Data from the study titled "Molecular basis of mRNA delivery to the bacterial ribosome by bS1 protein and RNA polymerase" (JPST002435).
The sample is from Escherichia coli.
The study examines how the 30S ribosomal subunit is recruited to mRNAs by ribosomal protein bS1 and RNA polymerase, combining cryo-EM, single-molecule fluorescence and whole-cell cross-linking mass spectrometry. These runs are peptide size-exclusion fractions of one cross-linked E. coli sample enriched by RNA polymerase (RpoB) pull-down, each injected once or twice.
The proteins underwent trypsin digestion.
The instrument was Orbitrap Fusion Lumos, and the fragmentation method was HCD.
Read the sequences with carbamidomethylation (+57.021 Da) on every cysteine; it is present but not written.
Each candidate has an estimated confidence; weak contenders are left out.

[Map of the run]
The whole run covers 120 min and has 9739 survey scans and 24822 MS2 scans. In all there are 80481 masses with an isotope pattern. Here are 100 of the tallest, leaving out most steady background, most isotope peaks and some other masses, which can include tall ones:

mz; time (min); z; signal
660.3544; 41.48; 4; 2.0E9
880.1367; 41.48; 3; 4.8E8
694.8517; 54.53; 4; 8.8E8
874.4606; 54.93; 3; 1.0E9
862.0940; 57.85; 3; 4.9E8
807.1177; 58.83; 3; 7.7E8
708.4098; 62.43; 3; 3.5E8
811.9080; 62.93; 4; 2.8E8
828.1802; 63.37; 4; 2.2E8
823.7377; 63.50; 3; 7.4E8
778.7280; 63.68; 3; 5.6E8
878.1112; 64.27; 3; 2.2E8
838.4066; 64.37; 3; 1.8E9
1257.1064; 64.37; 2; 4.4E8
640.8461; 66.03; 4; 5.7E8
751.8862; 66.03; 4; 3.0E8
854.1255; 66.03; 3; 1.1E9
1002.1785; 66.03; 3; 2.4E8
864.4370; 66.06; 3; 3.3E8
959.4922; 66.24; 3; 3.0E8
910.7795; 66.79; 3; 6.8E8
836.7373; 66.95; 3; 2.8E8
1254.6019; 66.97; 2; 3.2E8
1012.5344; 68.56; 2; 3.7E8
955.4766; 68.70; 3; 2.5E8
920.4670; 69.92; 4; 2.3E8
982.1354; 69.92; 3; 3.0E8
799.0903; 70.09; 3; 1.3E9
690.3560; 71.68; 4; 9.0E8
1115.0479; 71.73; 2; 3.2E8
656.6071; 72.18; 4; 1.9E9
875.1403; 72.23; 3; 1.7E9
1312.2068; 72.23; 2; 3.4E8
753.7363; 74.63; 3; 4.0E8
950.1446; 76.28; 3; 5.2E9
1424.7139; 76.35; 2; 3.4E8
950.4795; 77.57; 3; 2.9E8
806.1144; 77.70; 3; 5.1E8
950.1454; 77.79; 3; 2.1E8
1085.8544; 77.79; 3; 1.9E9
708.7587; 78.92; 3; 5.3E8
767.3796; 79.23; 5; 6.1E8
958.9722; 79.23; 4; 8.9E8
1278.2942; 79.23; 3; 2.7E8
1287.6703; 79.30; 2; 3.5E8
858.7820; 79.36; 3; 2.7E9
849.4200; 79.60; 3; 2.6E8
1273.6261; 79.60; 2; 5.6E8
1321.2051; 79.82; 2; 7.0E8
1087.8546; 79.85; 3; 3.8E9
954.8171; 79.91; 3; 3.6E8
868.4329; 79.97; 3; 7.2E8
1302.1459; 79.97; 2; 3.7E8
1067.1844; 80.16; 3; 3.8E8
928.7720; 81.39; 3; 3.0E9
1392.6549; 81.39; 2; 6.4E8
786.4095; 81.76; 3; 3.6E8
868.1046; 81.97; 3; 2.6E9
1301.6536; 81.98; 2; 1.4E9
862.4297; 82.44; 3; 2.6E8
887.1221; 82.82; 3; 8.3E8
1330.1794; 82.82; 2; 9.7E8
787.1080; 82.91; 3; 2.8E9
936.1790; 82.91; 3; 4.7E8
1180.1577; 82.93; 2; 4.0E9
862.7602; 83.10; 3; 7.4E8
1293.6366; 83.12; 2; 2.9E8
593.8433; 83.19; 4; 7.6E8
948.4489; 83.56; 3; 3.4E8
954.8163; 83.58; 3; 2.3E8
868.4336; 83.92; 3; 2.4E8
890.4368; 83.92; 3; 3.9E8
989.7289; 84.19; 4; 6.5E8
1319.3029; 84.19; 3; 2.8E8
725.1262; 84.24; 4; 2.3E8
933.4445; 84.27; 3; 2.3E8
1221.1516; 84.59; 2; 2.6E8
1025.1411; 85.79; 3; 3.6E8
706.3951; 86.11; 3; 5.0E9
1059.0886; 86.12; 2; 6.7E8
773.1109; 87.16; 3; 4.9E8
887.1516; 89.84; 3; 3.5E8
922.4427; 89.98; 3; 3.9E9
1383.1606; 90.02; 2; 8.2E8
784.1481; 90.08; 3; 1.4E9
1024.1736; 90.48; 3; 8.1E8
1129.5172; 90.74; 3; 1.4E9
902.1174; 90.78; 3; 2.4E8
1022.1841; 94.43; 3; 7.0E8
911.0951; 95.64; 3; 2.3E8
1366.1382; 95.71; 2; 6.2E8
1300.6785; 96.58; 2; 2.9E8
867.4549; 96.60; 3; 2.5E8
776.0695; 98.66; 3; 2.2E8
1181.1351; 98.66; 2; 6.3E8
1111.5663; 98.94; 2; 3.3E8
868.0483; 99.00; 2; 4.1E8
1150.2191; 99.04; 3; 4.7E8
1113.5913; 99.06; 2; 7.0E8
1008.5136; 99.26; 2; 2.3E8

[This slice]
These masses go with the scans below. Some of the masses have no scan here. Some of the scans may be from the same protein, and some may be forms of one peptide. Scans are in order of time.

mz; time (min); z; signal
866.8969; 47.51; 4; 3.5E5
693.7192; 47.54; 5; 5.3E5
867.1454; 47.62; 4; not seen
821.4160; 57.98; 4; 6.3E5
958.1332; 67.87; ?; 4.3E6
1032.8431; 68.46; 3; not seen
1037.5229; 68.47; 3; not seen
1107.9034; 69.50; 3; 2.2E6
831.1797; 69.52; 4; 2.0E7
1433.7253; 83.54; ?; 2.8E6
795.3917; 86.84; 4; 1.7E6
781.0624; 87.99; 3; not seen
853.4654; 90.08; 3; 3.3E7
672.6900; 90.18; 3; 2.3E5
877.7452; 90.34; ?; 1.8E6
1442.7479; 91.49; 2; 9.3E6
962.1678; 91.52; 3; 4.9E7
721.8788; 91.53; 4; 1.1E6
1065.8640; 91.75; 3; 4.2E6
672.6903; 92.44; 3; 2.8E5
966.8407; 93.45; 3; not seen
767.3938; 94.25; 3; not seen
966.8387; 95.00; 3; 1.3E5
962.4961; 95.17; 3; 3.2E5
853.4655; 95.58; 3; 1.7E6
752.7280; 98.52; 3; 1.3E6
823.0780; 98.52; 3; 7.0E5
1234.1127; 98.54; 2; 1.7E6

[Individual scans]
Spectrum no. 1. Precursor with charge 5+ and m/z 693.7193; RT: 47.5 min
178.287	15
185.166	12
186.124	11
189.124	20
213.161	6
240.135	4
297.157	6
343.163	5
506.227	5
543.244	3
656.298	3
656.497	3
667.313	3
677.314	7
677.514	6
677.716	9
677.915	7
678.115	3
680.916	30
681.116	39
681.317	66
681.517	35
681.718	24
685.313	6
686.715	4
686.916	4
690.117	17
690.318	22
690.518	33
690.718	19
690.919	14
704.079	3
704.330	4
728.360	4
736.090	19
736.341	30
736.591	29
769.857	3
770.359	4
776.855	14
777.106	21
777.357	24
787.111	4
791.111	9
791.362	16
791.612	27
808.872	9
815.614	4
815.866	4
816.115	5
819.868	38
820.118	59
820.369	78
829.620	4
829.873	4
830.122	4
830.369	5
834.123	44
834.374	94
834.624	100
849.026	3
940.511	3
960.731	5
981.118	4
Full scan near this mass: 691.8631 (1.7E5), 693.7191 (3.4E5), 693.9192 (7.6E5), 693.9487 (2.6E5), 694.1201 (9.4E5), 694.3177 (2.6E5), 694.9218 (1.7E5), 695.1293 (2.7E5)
Possible peptides:
* IVGKPDSDKPSMDMDQHFNGINHTFEYGDGI (confidence 60%)
* none of these (confidence 40%)
Peaks accounted for:
- a2, 185.17
- y2, 189.12
- b2, 213.16
- y4-H2O, 343.16
- y5-H2O, 506.23
- p-H2O^5, 690.12
- p-NH3^5, 690.32
- p-NH3^5+i, 690.52
- p-NH3^5+2i, 690.72
- p-NH3^5+3i, 690.92
- b15^2, 808.87
- b9, 940.51
- b26^3, 981.12

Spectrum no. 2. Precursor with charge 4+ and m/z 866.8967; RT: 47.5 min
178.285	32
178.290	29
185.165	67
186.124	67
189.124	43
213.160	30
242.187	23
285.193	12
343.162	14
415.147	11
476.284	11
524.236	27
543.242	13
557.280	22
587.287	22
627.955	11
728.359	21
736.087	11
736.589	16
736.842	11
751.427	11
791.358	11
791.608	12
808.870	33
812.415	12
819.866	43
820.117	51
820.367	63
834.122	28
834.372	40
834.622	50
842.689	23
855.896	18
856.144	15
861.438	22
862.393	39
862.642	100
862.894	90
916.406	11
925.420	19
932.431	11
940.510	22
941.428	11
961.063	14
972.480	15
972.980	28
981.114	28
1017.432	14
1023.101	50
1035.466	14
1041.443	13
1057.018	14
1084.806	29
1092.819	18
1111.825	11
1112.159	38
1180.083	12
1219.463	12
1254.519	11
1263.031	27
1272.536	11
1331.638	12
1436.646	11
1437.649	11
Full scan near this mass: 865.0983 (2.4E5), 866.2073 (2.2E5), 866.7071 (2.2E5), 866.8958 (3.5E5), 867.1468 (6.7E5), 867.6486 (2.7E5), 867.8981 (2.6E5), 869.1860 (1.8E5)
Possible peptides:
* IVGKPDSDKPSMDMDQHFNGINHTFEYGDGI (confidence 90%)
Peaks accounted for:
- a2, 185.17
- GK internal, 186.12
- y2, 189.12
- b2, 213.16
- a3, 242.19
- VGK internal, 285.19
- y4-H2O, 343.16
- PDSD internal, 415.15
- y5, 524.24
- PDSDK internal, 543.24
- b17^3, 627.96
- b15^2, 808.87
- b8, 812.42
- p-H2O^4, 862.39
- p-NH3^4, 862.64
- p-NH3^4+i, 862.89
- y16-NH3^2, 916.41
- b17-H2O^2, 932.43
- b9, 940.51
- b17^2, 941.43
- b26^3, 981.11
- y27^3, 1023.10
- b27^3, 1035.47
- y29^3, 1084.81
- b29^3, 1092.82
- b30^3, 1111.83
- b30^3+i, 1112.16
- y22-NH3^2, 1254.52
- y22^2, 1263.03
- y13, 1436.65
- y13+i, 1437.65

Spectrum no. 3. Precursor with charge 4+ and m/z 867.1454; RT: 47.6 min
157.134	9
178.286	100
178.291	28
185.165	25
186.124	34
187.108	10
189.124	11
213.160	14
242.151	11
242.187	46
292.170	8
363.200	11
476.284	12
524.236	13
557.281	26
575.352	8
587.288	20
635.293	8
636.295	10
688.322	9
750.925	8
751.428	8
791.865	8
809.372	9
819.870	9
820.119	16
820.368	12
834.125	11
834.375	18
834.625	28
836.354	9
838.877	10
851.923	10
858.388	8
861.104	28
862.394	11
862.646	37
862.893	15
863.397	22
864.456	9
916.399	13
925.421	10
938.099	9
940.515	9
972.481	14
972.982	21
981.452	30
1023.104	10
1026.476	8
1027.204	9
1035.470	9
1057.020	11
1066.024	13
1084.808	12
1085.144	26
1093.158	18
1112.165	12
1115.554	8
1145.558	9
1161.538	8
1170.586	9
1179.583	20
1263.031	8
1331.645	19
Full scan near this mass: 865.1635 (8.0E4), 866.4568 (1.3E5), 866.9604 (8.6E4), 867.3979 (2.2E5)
Possible peptides:
* IVGKPDSDKPSMDMDQHFN(deam)GINHTFEYGDGI (confidence 25%)
* IVGKPDSDKPSMDMDQHFNGINHTFEYGDGI as its M+1 isotope (confidence 5%)
* none of these (confidence 70%)
Peaks accounted for (top candidate):
- a2, 185.17
- y2, 189.12
- b2, 213.16
- a3, 242.19
- y5, 524.24
- y30^4, 838.88
- p-H2O^4, 862.65
- p-NH3^4, 862.89
- y16^2, 925.42
- b9, 940.52
- b26^3, 981.45
- y29^3, 1085.14
- b29^3, 1093.16
- b30^3, 1112.17

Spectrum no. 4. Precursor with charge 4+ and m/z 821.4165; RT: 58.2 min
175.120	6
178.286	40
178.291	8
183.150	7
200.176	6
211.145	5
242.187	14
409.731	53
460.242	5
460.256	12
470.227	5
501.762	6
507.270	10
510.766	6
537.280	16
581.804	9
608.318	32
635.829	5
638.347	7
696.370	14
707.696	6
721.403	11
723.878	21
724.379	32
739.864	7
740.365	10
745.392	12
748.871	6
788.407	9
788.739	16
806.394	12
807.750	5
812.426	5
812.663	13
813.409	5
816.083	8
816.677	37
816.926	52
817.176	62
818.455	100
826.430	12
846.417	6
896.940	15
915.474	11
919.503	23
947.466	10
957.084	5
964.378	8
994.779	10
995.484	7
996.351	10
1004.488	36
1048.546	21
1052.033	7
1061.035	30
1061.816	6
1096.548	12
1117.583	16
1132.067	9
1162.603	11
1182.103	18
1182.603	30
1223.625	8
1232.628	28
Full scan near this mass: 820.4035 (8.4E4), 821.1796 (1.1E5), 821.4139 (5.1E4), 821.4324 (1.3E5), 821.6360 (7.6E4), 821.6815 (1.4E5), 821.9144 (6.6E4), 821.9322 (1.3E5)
Possible peptides:
* NHQGALANLTAAINTTTSNIQSLNTEEKDGR (confidence 90%)
Peaks accounted for:
- y1, 175.12
- b9^2, 460.24
- b10-H2O^2, 501.76
- b10^2, 510.77
- b11-H2O^2, 537.28
- b12^2, 581.80
- b13^2, 638.35
- y19^3, 707.70
- b8, 806.39
- y23^3, 826.43
- y15^2, 846.42
- y16^2, 896.94
- y18^2, 1004.49
- y19-H2O^2, 1052.03
- y19^2, 1061.04
- y20^2, 1096.55
- y21^2, 1132.07
- b12, 1162.60

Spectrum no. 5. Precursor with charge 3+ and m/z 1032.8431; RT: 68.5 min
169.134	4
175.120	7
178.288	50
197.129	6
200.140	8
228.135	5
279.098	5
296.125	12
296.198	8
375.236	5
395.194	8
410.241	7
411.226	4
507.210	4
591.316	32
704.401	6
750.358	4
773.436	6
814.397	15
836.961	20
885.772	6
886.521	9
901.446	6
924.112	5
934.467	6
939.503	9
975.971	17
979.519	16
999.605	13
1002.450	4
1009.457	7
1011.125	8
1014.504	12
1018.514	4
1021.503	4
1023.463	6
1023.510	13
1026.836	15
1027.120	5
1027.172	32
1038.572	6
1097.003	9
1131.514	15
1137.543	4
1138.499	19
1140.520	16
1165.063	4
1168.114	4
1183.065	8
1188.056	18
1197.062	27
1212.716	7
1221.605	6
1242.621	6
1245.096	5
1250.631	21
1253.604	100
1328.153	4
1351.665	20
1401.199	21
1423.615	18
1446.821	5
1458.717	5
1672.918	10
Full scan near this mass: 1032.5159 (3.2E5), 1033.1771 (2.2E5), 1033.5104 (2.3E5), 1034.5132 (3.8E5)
Possible peptides:
* VM(ox)VTSHLGRPTEGEYNEEFSLLPVVNY (confidence 85%)
* none of these (confidence 15%)
Peaks accounted for:
- PV-CO internal, 169.13
- PV internal, 197.13
- y2-NH3, 279.10
- y2, 296.13
- PVV internal, 296.20
- y3, 395.19
- PVVN internal, 410.24
- y5, 591.32
- y6, 704.40
- b9-H2O, 979.52
- b18^2, 1023.46
- p-H2O^3, 1026.84
- p-NH3^3, 1027.17
- b19^2, 1097.00
- b20-H2O^2, 1131.51
- b20^2, 1140.52
- b21-H2O^2, 1188.06
- b21^2, 1197.06
- b22-NH3^2, 1245.10
- b22^2, 1253.60
- b24^2, 1351.67
- b25^2, 1401.20

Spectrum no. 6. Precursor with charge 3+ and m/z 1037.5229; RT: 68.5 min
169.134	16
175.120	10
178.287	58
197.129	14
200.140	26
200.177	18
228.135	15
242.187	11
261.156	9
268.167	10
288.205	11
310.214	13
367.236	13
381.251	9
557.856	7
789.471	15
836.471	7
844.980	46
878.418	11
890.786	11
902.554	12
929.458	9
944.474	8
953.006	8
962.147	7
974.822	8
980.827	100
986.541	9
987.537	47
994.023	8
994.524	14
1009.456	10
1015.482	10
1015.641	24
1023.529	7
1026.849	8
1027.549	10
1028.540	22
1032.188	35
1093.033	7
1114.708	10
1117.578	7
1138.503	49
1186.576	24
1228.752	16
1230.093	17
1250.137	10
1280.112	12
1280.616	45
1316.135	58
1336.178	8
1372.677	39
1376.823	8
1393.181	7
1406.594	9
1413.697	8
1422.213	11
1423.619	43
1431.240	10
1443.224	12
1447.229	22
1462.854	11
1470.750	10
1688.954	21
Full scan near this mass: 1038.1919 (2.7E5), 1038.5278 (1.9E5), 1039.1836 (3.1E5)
Possible peptides:
* GIPVIATSSTCTFALRDEYPEVLN(deam)VDNK (confidence 30%)
* GIPVIATSSTCTFALRDEYPEVLNVDN(deam)K (confidence 5%)
* none of these (confidence 65%)
The fragments leave the site open.
Peaks accounted for (top candidate):
- y2, 261.16
- b3, 268.17
- b4, 367.24
- y26^3, 980.83
- y9, 1028.54
- y20^2, 1186.58
- y21^2, 1230.09
- y22^2, 1280.62
- y23^2, 1316.14
- y24^2, 1372.68
- y25-NH3^2, 1413.70
- y25^2, 1422.21
- y26^2, 1470.75

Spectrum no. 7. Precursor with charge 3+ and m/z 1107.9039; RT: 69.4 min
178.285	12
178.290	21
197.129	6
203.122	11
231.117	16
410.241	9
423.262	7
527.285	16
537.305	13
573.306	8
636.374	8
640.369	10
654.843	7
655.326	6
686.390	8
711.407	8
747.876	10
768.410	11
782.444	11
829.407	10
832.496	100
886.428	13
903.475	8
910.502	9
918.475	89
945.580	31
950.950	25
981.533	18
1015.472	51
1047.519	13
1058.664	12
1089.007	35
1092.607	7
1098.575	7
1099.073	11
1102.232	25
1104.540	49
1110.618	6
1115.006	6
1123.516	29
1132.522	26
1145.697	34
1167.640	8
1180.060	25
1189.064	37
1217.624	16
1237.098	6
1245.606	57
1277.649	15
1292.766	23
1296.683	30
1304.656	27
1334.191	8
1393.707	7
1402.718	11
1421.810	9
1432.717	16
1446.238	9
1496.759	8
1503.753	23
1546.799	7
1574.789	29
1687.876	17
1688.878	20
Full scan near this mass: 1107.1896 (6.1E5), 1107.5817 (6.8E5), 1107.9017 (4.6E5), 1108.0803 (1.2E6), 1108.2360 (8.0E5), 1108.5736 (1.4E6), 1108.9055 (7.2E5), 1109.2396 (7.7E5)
Possible peptides:
* VMVTSHLGRPTEGEYNEEFSLLPVVNYLK (confidence 99%)
Peaks accounted for:
- PV internal, 197.13
- a2, 203.12
- b2, 231.12
- PVVN internal, 410.24
- y3, 423.26
- y4, 537.31
- PVVNY internal, 573.31
- y5, 636.37
- b12^2, 654.84
- b6, 655.33
- PVVNYL internal, 686.39
- y12^2, 711.41
- b14^2, 747.88
- b7, 768.41
- b15^2, 829.41
- y7, 832.50
- b16^2, 886.43
- y8, 945.58
- b17^2, 950.95
- b9, 981.53
- b18^2, 1015.47
- y9, 1058.66
- b19^2, 1089.01
- p-NH3^3, 1102.23
- b20-H2O^2, 1123.52
- b20^2, 1132.52
- y10, 1145.70
- b21-H2O^2, 1180.06
- b21^2, 1189.06
- b22-NH3^2, 1237.10
- b22^2, 1245.61
- y22^2, 1277.65
- y11, 1292.77
- y23^2, 1334.19
- y24-H2O^2, 1393.71
- y24^2, 1402.72
- y12, 1421.81
- y25^2, 1446.24
- y26^2, 1496.76

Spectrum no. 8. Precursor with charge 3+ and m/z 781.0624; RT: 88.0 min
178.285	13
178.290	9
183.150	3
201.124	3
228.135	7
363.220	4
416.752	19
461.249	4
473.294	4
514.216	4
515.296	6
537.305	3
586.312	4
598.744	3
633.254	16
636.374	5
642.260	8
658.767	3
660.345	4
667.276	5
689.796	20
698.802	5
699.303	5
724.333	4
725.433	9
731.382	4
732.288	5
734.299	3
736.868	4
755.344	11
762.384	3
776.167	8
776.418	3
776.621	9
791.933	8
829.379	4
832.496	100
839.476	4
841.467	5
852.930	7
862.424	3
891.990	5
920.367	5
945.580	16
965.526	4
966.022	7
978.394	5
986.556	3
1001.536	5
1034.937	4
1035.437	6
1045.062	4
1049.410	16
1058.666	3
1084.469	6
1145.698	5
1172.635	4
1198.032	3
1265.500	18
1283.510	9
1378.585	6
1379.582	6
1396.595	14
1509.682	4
Compared with scan 7, this peptide measures about 980.52 Da lighter. Shared peaks include scan 7's y4, y5, y7, y8, y9 and y10.
Possible peptides:
* PTEGEYNEEFSLLPVVNYLK (confidence 90%)
Peaks accounted for:
- SL internal, 201.12
- y7^2, 416.75
- y8^2, 473.29
- b5, 514.22
- y4, 537.31
- y5, 636.37
- y7, 832.50
- b8, 920.37
- y8, 945.58
- b9, 1049.41
- y9, 1058.67
- y10, 1145.70
- b11-H2O, 1265.50
- b11, 1283.51
- b12-H2O, 1378.59
- b12-H2O+i, 1379.58
- b12, 1396.60
- b13, 1509.68

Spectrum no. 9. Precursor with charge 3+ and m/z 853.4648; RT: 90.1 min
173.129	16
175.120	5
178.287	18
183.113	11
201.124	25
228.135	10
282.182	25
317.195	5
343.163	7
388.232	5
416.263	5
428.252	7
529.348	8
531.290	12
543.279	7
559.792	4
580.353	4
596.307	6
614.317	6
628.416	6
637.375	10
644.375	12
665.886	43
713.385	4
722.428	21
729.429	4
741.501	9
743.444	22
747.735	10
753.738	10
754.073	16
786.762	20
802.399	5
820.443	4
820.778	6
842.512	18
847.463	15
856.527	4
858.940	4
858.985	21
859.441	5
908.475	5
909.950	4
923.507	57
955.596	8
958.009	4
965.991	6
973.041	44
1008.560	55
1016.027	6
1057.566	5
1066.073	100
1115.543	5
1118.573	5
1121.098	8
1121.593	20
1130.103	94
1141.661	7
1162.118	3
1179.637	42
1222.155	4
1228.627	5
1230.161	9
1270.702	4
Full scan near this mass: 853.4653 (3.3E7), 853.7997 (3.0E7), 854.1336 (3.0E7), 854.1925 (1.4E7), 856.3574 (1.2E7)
Possible peptides:
* LVKDYLDGVDVAEGELVVLE(me)NVR (confidence 40%)
* none of these (confidence 60%)
Peaks accounted for:
- y1, 175.12
- y3, 388.23
- y4, 531.29
- b10^2, 559.79
- y5, 644.38
- y6, 743.44
- b15^2, 802.40
- y7, 842.51
- b7, 847.46
- b16^2, 858.94
- b16^2+i, 859.44
- b17^2, 908.48
- y8, 955.60
- b18^2, 958.01
- b10, 1118.57
- y10, 1141.66
- y11, 1270.70

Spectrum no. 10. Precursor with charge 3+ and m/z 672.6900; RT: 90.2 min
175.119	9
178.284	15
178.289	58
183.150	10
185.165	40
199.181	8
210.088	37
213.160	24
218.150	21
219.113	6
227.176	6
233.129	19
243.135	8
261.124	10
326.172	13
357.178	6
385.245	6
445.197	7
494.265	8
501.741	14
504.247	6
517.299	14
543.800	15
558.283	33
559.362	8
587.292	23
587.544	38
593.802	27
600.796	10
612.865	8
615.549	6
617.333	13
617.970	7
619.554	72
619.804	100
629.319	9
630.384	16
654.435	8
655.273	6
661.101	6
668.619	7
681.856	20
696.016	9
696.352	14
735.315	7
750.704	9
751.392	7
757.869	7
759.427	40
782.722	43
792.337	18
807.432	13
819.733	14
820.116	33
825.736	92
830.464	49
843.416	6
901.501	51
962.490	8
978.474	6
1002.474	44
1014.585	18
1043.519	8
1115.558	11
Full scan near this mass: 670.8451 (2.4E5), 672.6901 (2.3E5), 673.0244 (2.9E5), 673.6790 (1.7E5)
Possible peptides: not identified

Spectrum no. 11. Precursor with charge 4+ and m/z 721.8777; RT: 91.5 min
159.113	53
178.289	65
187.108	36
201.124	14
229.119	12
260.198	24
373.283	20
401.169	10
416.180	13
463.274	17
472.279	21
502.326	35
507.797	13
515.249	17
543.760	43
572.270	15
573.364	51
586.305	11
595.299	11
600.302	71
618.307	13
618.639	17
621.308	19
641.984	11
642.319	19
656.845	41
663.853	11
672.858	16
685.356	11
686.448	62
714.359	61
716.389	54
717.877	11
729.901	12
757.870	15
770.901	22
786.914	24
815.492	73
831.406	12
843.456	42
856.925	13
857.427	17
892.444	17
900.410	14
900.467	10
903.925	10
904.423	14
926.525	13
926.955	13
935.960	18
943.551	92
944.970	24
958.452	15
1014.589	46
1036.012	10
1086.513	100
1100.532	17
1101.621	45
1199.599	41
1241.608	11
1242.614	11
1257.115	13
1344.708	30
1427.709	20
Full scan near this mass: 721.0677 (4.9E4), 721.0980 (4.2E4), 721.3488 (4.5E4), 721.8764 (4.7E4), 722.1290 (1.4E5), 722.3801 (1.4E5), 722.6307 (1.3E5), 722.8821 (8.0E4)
Possible peptides:
* SVNDVKADEQILDIGDASAQELAEILK (confidence 99%)
Peaks accounted for:
- a2, 159.11
- b2, 187.11
- LD-CO internal, 201.12
- LD internal, 229.12
- y2, 260.20
- y3, 373.28
- DIGD internal, 401.17
- b4, 416.18
- y8-H2O^2, 463.27
- y8^2, 472.28
- y4, 502.33
- y9^2, 507.80
- b5, 515.25
- b10^2, 543.76
- y5, 573.36
- b11^2, 600.30
- b12^2, 656.85
- y13-H2O^2, 663.85
- y13^2, 672.86
- y6, 686.45
- b13^2, 714.36
- b14^2, 770.90
- y15^2, 786.91
- y7, 815.49
- y16^2, 843.46
- b16^2, 856.93
- b16^2+i, 857.43
- b17^2, 892.44
- y8-NH3, 926.53
- b18-H2O^2, 926.96
- b18^2, 935.96
- y8, 943.55
- b9, 958.45
- y9, 1014.59
- b10, 1086.51
- y10, 1101.62
- b11, 1199.60
- y13, 1344.71
- b13, 1427.71

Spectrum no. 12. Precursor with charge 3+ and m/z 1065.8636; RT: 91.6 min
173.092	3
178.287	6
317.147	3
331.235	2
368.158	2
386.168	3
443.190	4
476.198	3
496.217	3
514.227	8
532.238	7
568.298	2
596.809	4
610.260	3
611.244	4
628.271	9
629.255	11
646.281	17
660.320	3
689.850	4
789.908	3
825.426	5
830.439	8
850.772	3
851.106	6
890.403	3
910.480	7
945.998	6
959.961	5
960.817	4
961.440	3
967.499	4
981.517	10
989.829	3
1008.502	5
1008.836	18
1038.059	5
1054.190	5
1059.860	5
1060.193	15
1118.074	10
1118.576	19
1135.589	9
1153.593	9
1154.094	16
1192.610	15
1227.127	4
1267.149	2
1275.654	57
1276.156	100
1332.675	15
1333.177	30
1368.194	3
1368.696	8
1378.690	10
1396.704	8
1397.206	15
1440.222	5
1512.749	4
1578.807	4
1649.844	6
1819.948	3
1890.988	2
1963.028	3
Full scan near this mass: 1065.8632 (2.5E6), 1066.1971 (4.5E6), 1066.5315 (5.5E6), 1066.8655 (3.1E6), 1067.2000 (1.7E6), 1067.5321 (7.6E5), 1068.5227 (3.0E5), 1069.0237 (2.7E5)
Possible peptides:
* TAGSSGANPFACIAAGIASLWGPAHGGANEAALK (confidence 99%)
Peaks accounted for:
- b2, 173.09
- b4, 317.15
- y3, 331.24
- b5-H2O, 386.17
- b6-H2O, 443.19
- PFAC internal, 476.20
- b7-H2O, 514.23
- b7, 532.24
- y12^2, 568.30
- y13^2, 596.81
- b8-H2O, 628.27
- b8-NH3, 629.26
- b8, 646.28
- PFACIA internal, 660.32
- y14^2, 689.85
- y16^2, 789.91
- y17^2, 825.43
- y9, 830.44
- b10, 890.40
- y19^2, 910.48
- y20^2, 946.00
- b11, 961.44
- y10, 967.50
- y21^2, 981.52
- y32^3, 1008.50
- y32^3+i, 1008.84
- y22^2, 1038.06
- p-H2O^3, 1059.86
- p-NH3^3, 1060.19
- y23^2, 1118.07
- y23^2+i, 1118.58
- y12, 1135.59
- y24^2, 1153.59
- y24^2+i, 1154.09
- y13, 1192.61
- y25^2, 1227.13
- y26-NH3^2, 1267.15
- y26^2, 1275.65
- y26^2+i, 1276.16
- y27^2, 1332.68
- y27^2+i, 1333.18
- y28^2, 1368.19
- y28^2+i, 1368.70
- y14, 1378.69
- y29^2, 1396.70
- y29^2+i, 1397.21
- y30^2, 1440.22
- y16, 1578.81
- y17, 1649.84
- y19, 1819.95
- y20, 1890.99

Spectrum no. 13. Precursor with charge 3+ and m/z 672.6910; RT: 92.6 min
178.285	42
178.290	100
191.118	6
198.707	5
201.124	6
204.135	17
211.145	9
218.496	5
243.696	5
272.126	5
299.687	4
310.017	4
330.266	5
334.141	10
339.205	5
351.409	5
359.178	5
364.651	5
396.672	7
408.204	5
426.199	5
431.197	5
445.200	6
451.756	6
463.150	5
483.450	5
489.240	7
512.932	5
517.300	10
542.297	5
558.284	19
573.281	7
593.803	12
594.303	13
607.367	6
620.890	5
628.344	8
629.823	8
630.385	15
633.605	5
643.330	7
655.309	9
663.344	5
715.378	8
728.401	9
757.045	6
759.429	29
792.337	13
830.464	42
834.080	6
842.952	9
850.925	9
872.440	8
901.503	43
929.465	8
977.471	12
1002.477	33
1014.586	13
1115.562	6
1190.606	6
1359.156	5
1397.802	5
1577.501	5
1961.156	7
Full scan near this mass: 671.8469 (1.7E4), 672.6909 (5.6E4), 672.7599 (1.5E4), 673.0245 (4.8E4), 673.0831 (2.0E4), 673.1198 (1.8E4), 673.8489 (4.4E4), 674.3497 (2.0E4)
Possible peptides: not identified

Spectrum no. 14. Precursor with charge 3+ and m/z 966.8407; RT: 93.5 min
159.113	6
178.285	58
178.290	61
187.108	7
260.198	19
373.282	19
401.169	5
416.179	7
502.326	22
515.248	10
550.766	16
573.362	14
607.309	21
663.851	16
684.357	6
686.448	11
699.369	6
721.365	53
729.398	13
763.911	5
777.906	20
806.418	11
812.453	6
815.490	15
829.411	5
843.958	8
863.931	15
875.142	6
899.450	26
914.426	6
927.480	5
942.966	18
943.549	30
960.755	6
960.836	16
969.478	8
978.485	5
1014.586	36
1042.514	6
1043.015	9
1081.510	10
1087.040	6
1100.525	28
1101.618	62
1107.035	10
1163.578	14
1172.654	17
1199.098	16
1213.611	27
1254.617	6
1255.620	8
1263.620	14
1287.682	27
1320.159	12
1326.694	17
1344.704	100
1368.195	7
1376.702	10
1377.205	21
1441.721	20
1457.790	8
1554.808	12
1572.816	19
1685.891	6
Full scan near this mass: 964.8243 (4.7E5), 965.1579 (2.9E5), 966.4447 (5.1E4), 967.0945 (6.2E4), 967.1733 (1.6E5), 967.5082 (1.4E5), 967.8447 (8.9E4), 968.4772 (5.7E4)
Compared with scan 11, the neutral mass is about 14.02 Da heavier. The peaks in common include that scan's y4, y5, y6, y7, y8, y9, y10 and y13. Shifted by that mass, divided by the ion's charge: that scan's b10 to 1100.53, b10^2 to 550.77, b11 to 1213.61, b11^2 to 607.31, b12^2 to 663.85.
Possible peptides:
* SVNDVKADE(me)QILDIGDASAQELAEILK (confidence 85%)
* none of these (confidence 15%)
Peaks accounted for:
- a2, 159.11
- b2, 187.11
- y2, 260.20
- y3, 373.28
- DIGD internal, 401.17
- b4, 416.18
- y4, 502.33
- b5, 515.25
- b10^2, 550.77
- y5, 573.36
- b11^2, 607.31
- b12^2, 663.85
- y6, 686.45
- b13^2, 721.37
- y14^2, 729.40
- b14^2, 777.91
- b15^2, 806.42
- y7, 815.49
- b8, 829.41
- b16^2, 863.93
- b17^2, 899.45
- b18^2, 942.97
- y8, 943.55
- p-H2O^3, 960.84
- b19-H2O^2, 969.48
- b19^2, 978.49
- y9, 1014.59
- b20^2, 1042.51
- b20^2+i, 1043.02
- b10, 1100.53
- y10, 1101.62
- b21^2, 1107.04
- b22^2, 1163.58
- y11, 1172.65
- b23^2, 1199.10
- b11, 1213.61
- b24-H2O^2, 1254.62
- b24^2, 1263.62
- y12, 1287.68
- b25^2, 1320.16
- b12, 1326.69
- y13, 1344.70
- b26-NH3^2, 1368.20
- b26^2, 1376.70
- b26^2+i, 1377.21
- b13, 1441.72
- y14, 1457.79
- b14, 1554.81
- y15, 1572.82
- y16, 1685.89

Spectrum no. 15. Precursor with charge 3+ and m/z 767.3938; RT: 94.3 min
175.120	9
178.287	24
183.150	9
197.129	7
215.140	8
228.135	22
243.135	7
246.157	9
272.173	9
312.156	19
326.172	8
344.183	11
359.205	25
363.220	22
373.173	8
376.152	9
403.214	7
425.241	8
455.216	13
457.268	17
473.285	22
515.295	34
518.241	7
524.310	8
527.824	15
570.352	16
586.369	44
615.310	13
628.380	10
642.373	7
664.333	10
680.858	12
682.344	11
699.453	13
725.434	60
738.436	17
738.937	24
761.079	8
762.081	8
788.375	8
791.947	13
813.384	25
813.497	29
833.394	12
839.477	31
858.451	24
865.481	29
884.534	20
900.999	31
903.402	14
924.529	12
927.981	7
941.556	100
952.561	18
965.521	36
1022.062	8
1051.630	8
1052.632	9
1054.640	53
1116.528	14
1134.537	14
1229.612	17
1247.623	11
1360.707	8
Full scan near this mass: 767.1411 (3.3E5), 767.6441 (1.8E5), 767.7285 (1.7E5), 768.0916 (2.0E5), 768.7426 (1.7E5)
Possible peptides:
* ELGFPGLVTGVLDVDGNVDMPR (confidence 90%)
Peaks accounted for:
- y1, 175.12
- a2, 215.14
- b2, 243.14
- y2, 272.17
- y3, 403.21
- y4, 518.24
- y7, 788.38
- y8, 903.40
Apparently also in the isolation window: LTEILSETCSIIGANILNIAR/3 at m/z 767.76, with y2 246.16, b3 344.18, b4 457.27, y4 473.29, b5 570.35, y5 586.37, y6 699.45, y7 813.50, y8 884.53, y9 941.56, y10 1054.64, b10 1134.54, b11 1247.62, b12 1360.71

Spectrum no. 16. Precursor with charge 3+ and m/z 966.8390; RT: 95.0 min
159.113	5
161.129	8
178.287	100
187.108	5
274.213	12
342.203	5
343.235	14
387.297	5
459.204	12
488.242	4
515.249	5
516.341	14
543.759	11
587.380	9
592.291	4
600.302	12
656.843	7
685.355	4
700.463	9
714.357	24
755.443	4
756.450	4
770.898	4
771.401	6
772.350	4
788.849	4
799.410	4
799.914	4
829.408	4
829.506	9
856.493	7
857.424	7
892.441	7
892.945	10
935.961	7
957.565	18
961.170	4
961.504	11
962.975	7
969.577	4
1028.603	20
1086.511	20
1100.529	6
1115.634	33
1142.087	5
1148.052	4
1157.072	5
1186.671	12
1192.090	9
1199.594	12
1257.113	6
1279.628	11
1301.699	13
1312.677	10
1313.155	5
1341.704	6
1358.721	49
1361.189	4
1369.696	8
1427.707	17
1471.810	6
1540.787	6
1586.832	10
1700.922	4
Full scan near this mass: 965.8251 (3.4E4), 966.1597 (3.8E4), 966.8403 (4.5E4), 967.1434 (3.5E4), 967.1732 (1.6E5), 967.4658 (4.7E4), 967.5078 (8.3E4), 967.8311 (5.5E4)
Possible peptides: unassigned

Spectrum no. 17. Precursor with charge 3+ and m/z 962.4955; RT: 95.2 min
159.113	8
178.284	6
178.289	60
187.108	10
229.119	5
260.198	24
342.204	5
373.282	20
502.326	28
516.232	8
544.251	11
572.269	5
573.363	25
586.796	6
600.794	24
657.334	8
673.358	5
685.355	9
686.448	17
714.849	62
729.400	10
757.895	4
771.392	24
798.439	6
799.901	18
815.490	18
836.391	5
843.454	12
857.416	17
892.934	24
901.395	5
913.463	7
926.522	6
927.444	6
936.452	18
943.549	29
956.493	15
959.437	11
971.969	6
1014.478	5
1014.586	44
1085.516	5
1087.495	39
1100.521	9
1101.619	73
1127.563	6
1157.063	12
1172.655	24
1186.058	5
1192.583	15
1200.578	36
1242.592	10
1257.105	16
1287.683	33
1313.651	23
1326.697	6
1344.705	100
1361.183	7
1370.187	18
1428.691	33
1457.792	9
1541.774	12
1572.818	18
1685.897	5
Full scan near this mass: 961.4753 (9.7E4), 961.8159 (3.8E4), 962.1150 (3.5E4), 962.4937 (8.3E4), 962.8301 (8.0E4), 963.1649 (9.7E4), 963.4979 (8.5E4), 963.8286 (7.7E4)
Relative to scan 11, the neutral mass is about 0.98 Da heavier. The peaks in common include scan 11's y5, y6, y7, y8, y9, y10, y13 and y16^2. Shifted by that mass, divided by the ion's charge: that scan's b5 to 516.23, b9 to 959.44, b10 to 1087.50, b10^2 to 544.25, b11 to 1200.58.
Possible peptides:
* SVN(deam)DVKADEQILDIGDASAQELAEILK (confidence 95%)
Peaks accounted for:
- a2, 159.11
- b2, 187.11
- LD internal, 229.12
- y2, 260.20
- ILD internal, 342.20
- y3, 373.28
- y4, 502.33
- b5, 516.23
- b10^2, 544.25
- y5, 573.36
- b11^2, 600.79
- b12^2, 657.33
- y6, 686.45
- b13^2, 714.85
- y14^2, 729.40
- b14^2, 771.39
- b15^2, 799.90
- y7, 815.49
- y16^2, 843.45
- b16^2, 857.42
- b17^2, 892.93
- y8-NH3, 926.52
- b18-H2O^2, 927.44
- b18^2, 936.45
- y8, 943.55
- p-H2O^3, 956.49
- b9, 959.44
- b19^2, 971.97
- y9, 1014.59
- b10, 1087.50
- b21^2, 1100.52
- y10, 1101.62
- b22^2, 1157.06
- y11, 1172.66
- b23^2, 1192.58
- b11, 1200.58
- b24^2, 1257.11
- y12, 1287.68
- b12, 1313.65
- y13-H2O, 1326.70
- y13, 1344.71
- b26-H2O^2, 1361.18
- b26^2, 1370.19
- b13, 1428.69
- y14, 1457.79
- b14, 1541.77
- y15, 1572.82
- y16, 1685.90

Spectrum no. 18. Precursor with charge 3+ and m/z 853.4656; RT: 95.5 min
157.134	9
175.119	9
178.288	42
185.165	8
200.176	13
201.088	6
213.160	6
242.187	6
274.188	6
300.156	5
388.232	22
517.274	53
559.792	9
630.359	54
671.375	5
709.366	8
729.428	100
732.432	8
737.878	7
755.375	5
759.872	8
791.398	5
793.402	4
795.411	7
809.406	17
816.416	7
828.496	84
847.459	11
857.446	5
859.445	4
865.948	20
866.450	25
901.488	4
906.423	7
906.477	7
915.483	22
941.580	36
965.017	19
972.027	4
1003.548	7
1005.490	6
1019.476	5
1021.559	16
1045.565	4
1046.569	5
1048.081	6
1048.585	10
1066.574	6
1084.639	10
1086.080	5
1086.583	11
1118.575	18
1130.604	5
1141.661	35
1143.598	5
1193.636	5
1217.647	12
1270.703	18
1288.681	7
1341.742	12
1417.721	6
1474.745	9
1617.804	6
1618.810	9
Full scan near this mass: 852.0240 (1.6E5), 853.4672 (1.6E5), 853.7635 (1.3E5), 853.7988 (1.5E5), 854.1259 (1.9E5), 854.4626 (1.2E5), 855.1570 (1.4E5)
Possible peptides:
* LVKDYLDGVDVAEGE(me)LVVLENVR (confidence 90%)
Peaks accounted for:
- y1, 175.12
- a2, 185.17
- AE internal, 201.09
- b2, 213.16
- y2, 274.19
- VAE internal, 300.16
- y3, 388.23
- y4, 517.27
- b10^2, 559.79
- y5, 630.36
- y12^2, 671.38
- b13^2, 709.37
- y6, 729.43
- b6, 732.43
- b14^2, 737.88
- b15^2, 809.41
- y7, 828.50
- b7, 847.46
- b16^2, 865.95
- b16^2+i, 866.45
- b17-H2O^2, 906.48
- b17^2, 915.48
- y8, 941.58
- b18^2, 965.02
- b9, 1003.55
- b19^2, 1021.56
- y9, 1084.64
- b20^2, 1086.08
- b20^2+i, 1086.58
- b10, 1118.58
- y10, 1141.66
- b11, 1217.65
- y11, 1270.70
- b12, 1288.68
- y12, 1341.74
- b13, 1417.72
- b14, 1474.75
- b15, 1617.80
- b15+i, 1618.81

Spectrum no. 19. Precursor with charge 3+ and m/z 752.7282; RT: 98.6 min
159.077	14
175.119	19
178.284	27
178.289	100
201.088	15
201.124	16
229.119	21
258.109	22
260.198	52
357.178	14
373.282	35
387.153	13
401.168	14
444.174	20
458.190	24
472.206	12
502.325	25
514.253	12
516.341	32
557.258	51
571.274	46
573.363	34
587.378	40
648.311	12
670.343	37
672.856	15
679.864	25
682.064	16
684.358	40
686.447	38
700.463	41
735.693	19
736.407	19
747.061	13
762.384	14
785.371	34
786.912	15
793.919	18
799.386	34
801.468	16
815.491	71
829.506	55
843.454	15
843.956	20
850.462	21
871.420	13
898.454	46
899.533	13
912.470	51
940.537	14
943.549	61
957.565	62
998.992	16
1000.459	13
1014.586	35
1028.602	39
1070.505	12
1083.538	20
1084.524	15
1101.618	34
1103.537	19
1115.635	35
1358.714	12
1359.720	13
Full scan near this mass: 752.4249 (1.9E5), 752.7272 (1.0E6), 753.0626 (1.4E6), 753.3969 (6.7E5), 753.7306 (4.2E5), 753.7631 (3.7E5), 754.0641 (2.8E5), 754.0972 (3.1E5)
Possible peptides: not identified

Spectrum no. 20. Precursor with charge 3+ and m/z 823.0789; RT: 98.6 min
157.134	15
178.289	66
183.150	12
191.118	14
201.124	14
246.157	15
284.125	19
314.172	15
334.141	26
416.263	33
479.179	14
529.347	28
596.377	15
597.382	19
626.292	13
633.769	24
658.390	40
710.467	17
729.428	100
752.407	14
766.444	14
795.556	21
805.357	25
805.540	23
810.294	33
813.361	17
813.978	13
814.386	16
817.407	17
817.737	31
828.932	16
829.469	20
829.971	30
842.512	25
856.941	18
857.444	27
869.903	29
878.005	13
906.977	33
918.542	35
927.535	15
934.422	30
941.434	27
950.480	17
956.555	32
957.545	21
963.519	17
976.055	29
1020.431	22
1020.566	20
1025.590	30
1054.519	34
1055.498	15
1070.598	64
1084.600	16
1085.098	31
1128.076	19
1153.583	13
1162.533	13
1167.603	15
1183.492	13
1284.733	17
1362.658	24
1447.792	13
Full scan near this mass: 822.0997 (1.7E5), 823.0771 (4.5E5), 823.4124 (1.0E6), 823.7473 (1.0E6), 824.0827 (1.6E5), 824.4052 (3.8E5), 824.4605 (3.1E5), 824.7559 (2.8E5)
Possible peptides:
* AFDMCANPLYTLNNLAELGIAR (confidence 99%)
Peaks accounted for:
- a2, 191.12
- y2, 246.16
- LAE internal, 314.17
- b3, 334.14
- y4, 416.26
- y5, 529.35
- y6, 658.39
- y7, 729.43
- b7, 810.29
- p-NH3^3, 817.41
- p-NH3^3+i, 817.74
- y15^2, 829.47
- y15^2+i, 829.97
- y8, 842.51
- y9, 956.56
- b9, 1020.43
- y10, 1070.60
- b10, 1183.49
- y12, 1284.73
- y13, 1447.79

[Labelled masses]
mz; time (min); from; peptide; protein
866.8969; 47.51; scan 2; IVGKPDSDKPSMDMDQHFNGINHTFEYGDGI; cysE
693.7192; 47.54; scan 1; IVGKPDSDKPSMDMDQHFNGINHTFEYGDGI (uncertain); cysE, if the peptide is right
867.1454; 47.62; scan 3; IVGKPDSDKPSMDMDQHFN(deam)GINHTFEYGDGI (only a guess); cysE, if the peptide is right
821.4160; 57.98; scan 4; NHQGALANLTAAINTTTSNIQSLNTEEKDGR; spoT
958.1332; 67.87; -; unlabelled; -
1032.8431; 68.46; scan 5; VM(ox)VTSHLGRPTEGEYNEEFSLLPVVNY; pgk
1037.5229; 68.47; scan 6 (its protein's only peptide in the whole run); GIPVIATSSTCTFALRDEYPEVLN(deam)VDNK (only a guess); glpC, if the peptide is right (rests on one peptide)
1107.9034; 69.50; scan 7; VMVTSHLGRPTEGEYNEEFSLLPVVNYLK; pgk
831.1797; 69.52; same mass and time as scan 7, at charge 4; VMVTSHLGRPTEGEYNEEFSLLPVVNYLK; pgk
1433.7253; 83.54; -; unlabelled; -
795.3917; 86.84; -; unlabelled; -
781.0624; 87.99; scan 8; PTEGEYNEEFSLLPVVNYLK; pgk
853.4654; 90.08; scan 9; LVKDYLDGVDVAEGELVVLE(me)NVR (only a guess); pgk, if the peptide is right
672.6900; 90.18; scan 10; unlabelled; -
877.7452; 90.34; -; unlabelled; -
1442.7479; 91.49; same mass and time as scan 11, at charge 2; SVNDVKADEQILDIGDASAQELAEILK; pgk
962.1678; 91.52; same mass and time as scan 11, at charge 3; SVNDVKADEQILDIGDASAQELAEILK; pgk
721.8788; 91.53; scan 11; SVNDVKADEQILDIGDASAQELAEILK; pgk
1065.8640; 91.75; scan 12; TAGSSGANPFACIAAGIASLWGPAHGGANEAALK; gltA
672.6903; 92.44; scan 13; unlabelled; -
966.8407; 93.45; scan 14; SVNDVKADE(me)QILDIGDASAQELAEILK; pgk
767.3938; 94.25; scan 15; ELGFPGLVTGVLDVDGNVDMPR; cutC
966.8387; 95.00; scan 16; unlabelled; -
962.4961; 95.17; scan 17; SVN(deam)DVKADEQILDIGDASAQELAEILK; pgk
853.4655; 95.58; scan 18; LVKDYLDGVDVAEGE(me)LVVLENVR; pgk
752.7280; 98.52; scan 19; unlabelled; -
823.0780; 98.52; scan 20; AFDMCANPLYTLNNLAELGIAR; cutC
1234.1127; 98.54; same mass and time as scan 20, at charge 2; AFDMCANPLYTLNNLAELGIAR; cutC

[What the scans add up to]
- Scans 5, 7, 8, 11, 14, 17 and 18: 5 peptides of Phosphoglycerate kinase (pgk, Q8XD03). These scans cover residues 54-82, 91-113 and 273-299 of its 387 residues. Scan 9 may belong here too.
- Scans 15 and 20: 2 peptides of PF03932 family protein CutC (cutC, P67826). These scans cover residues 84-105 and 123-144 of its 248 residues.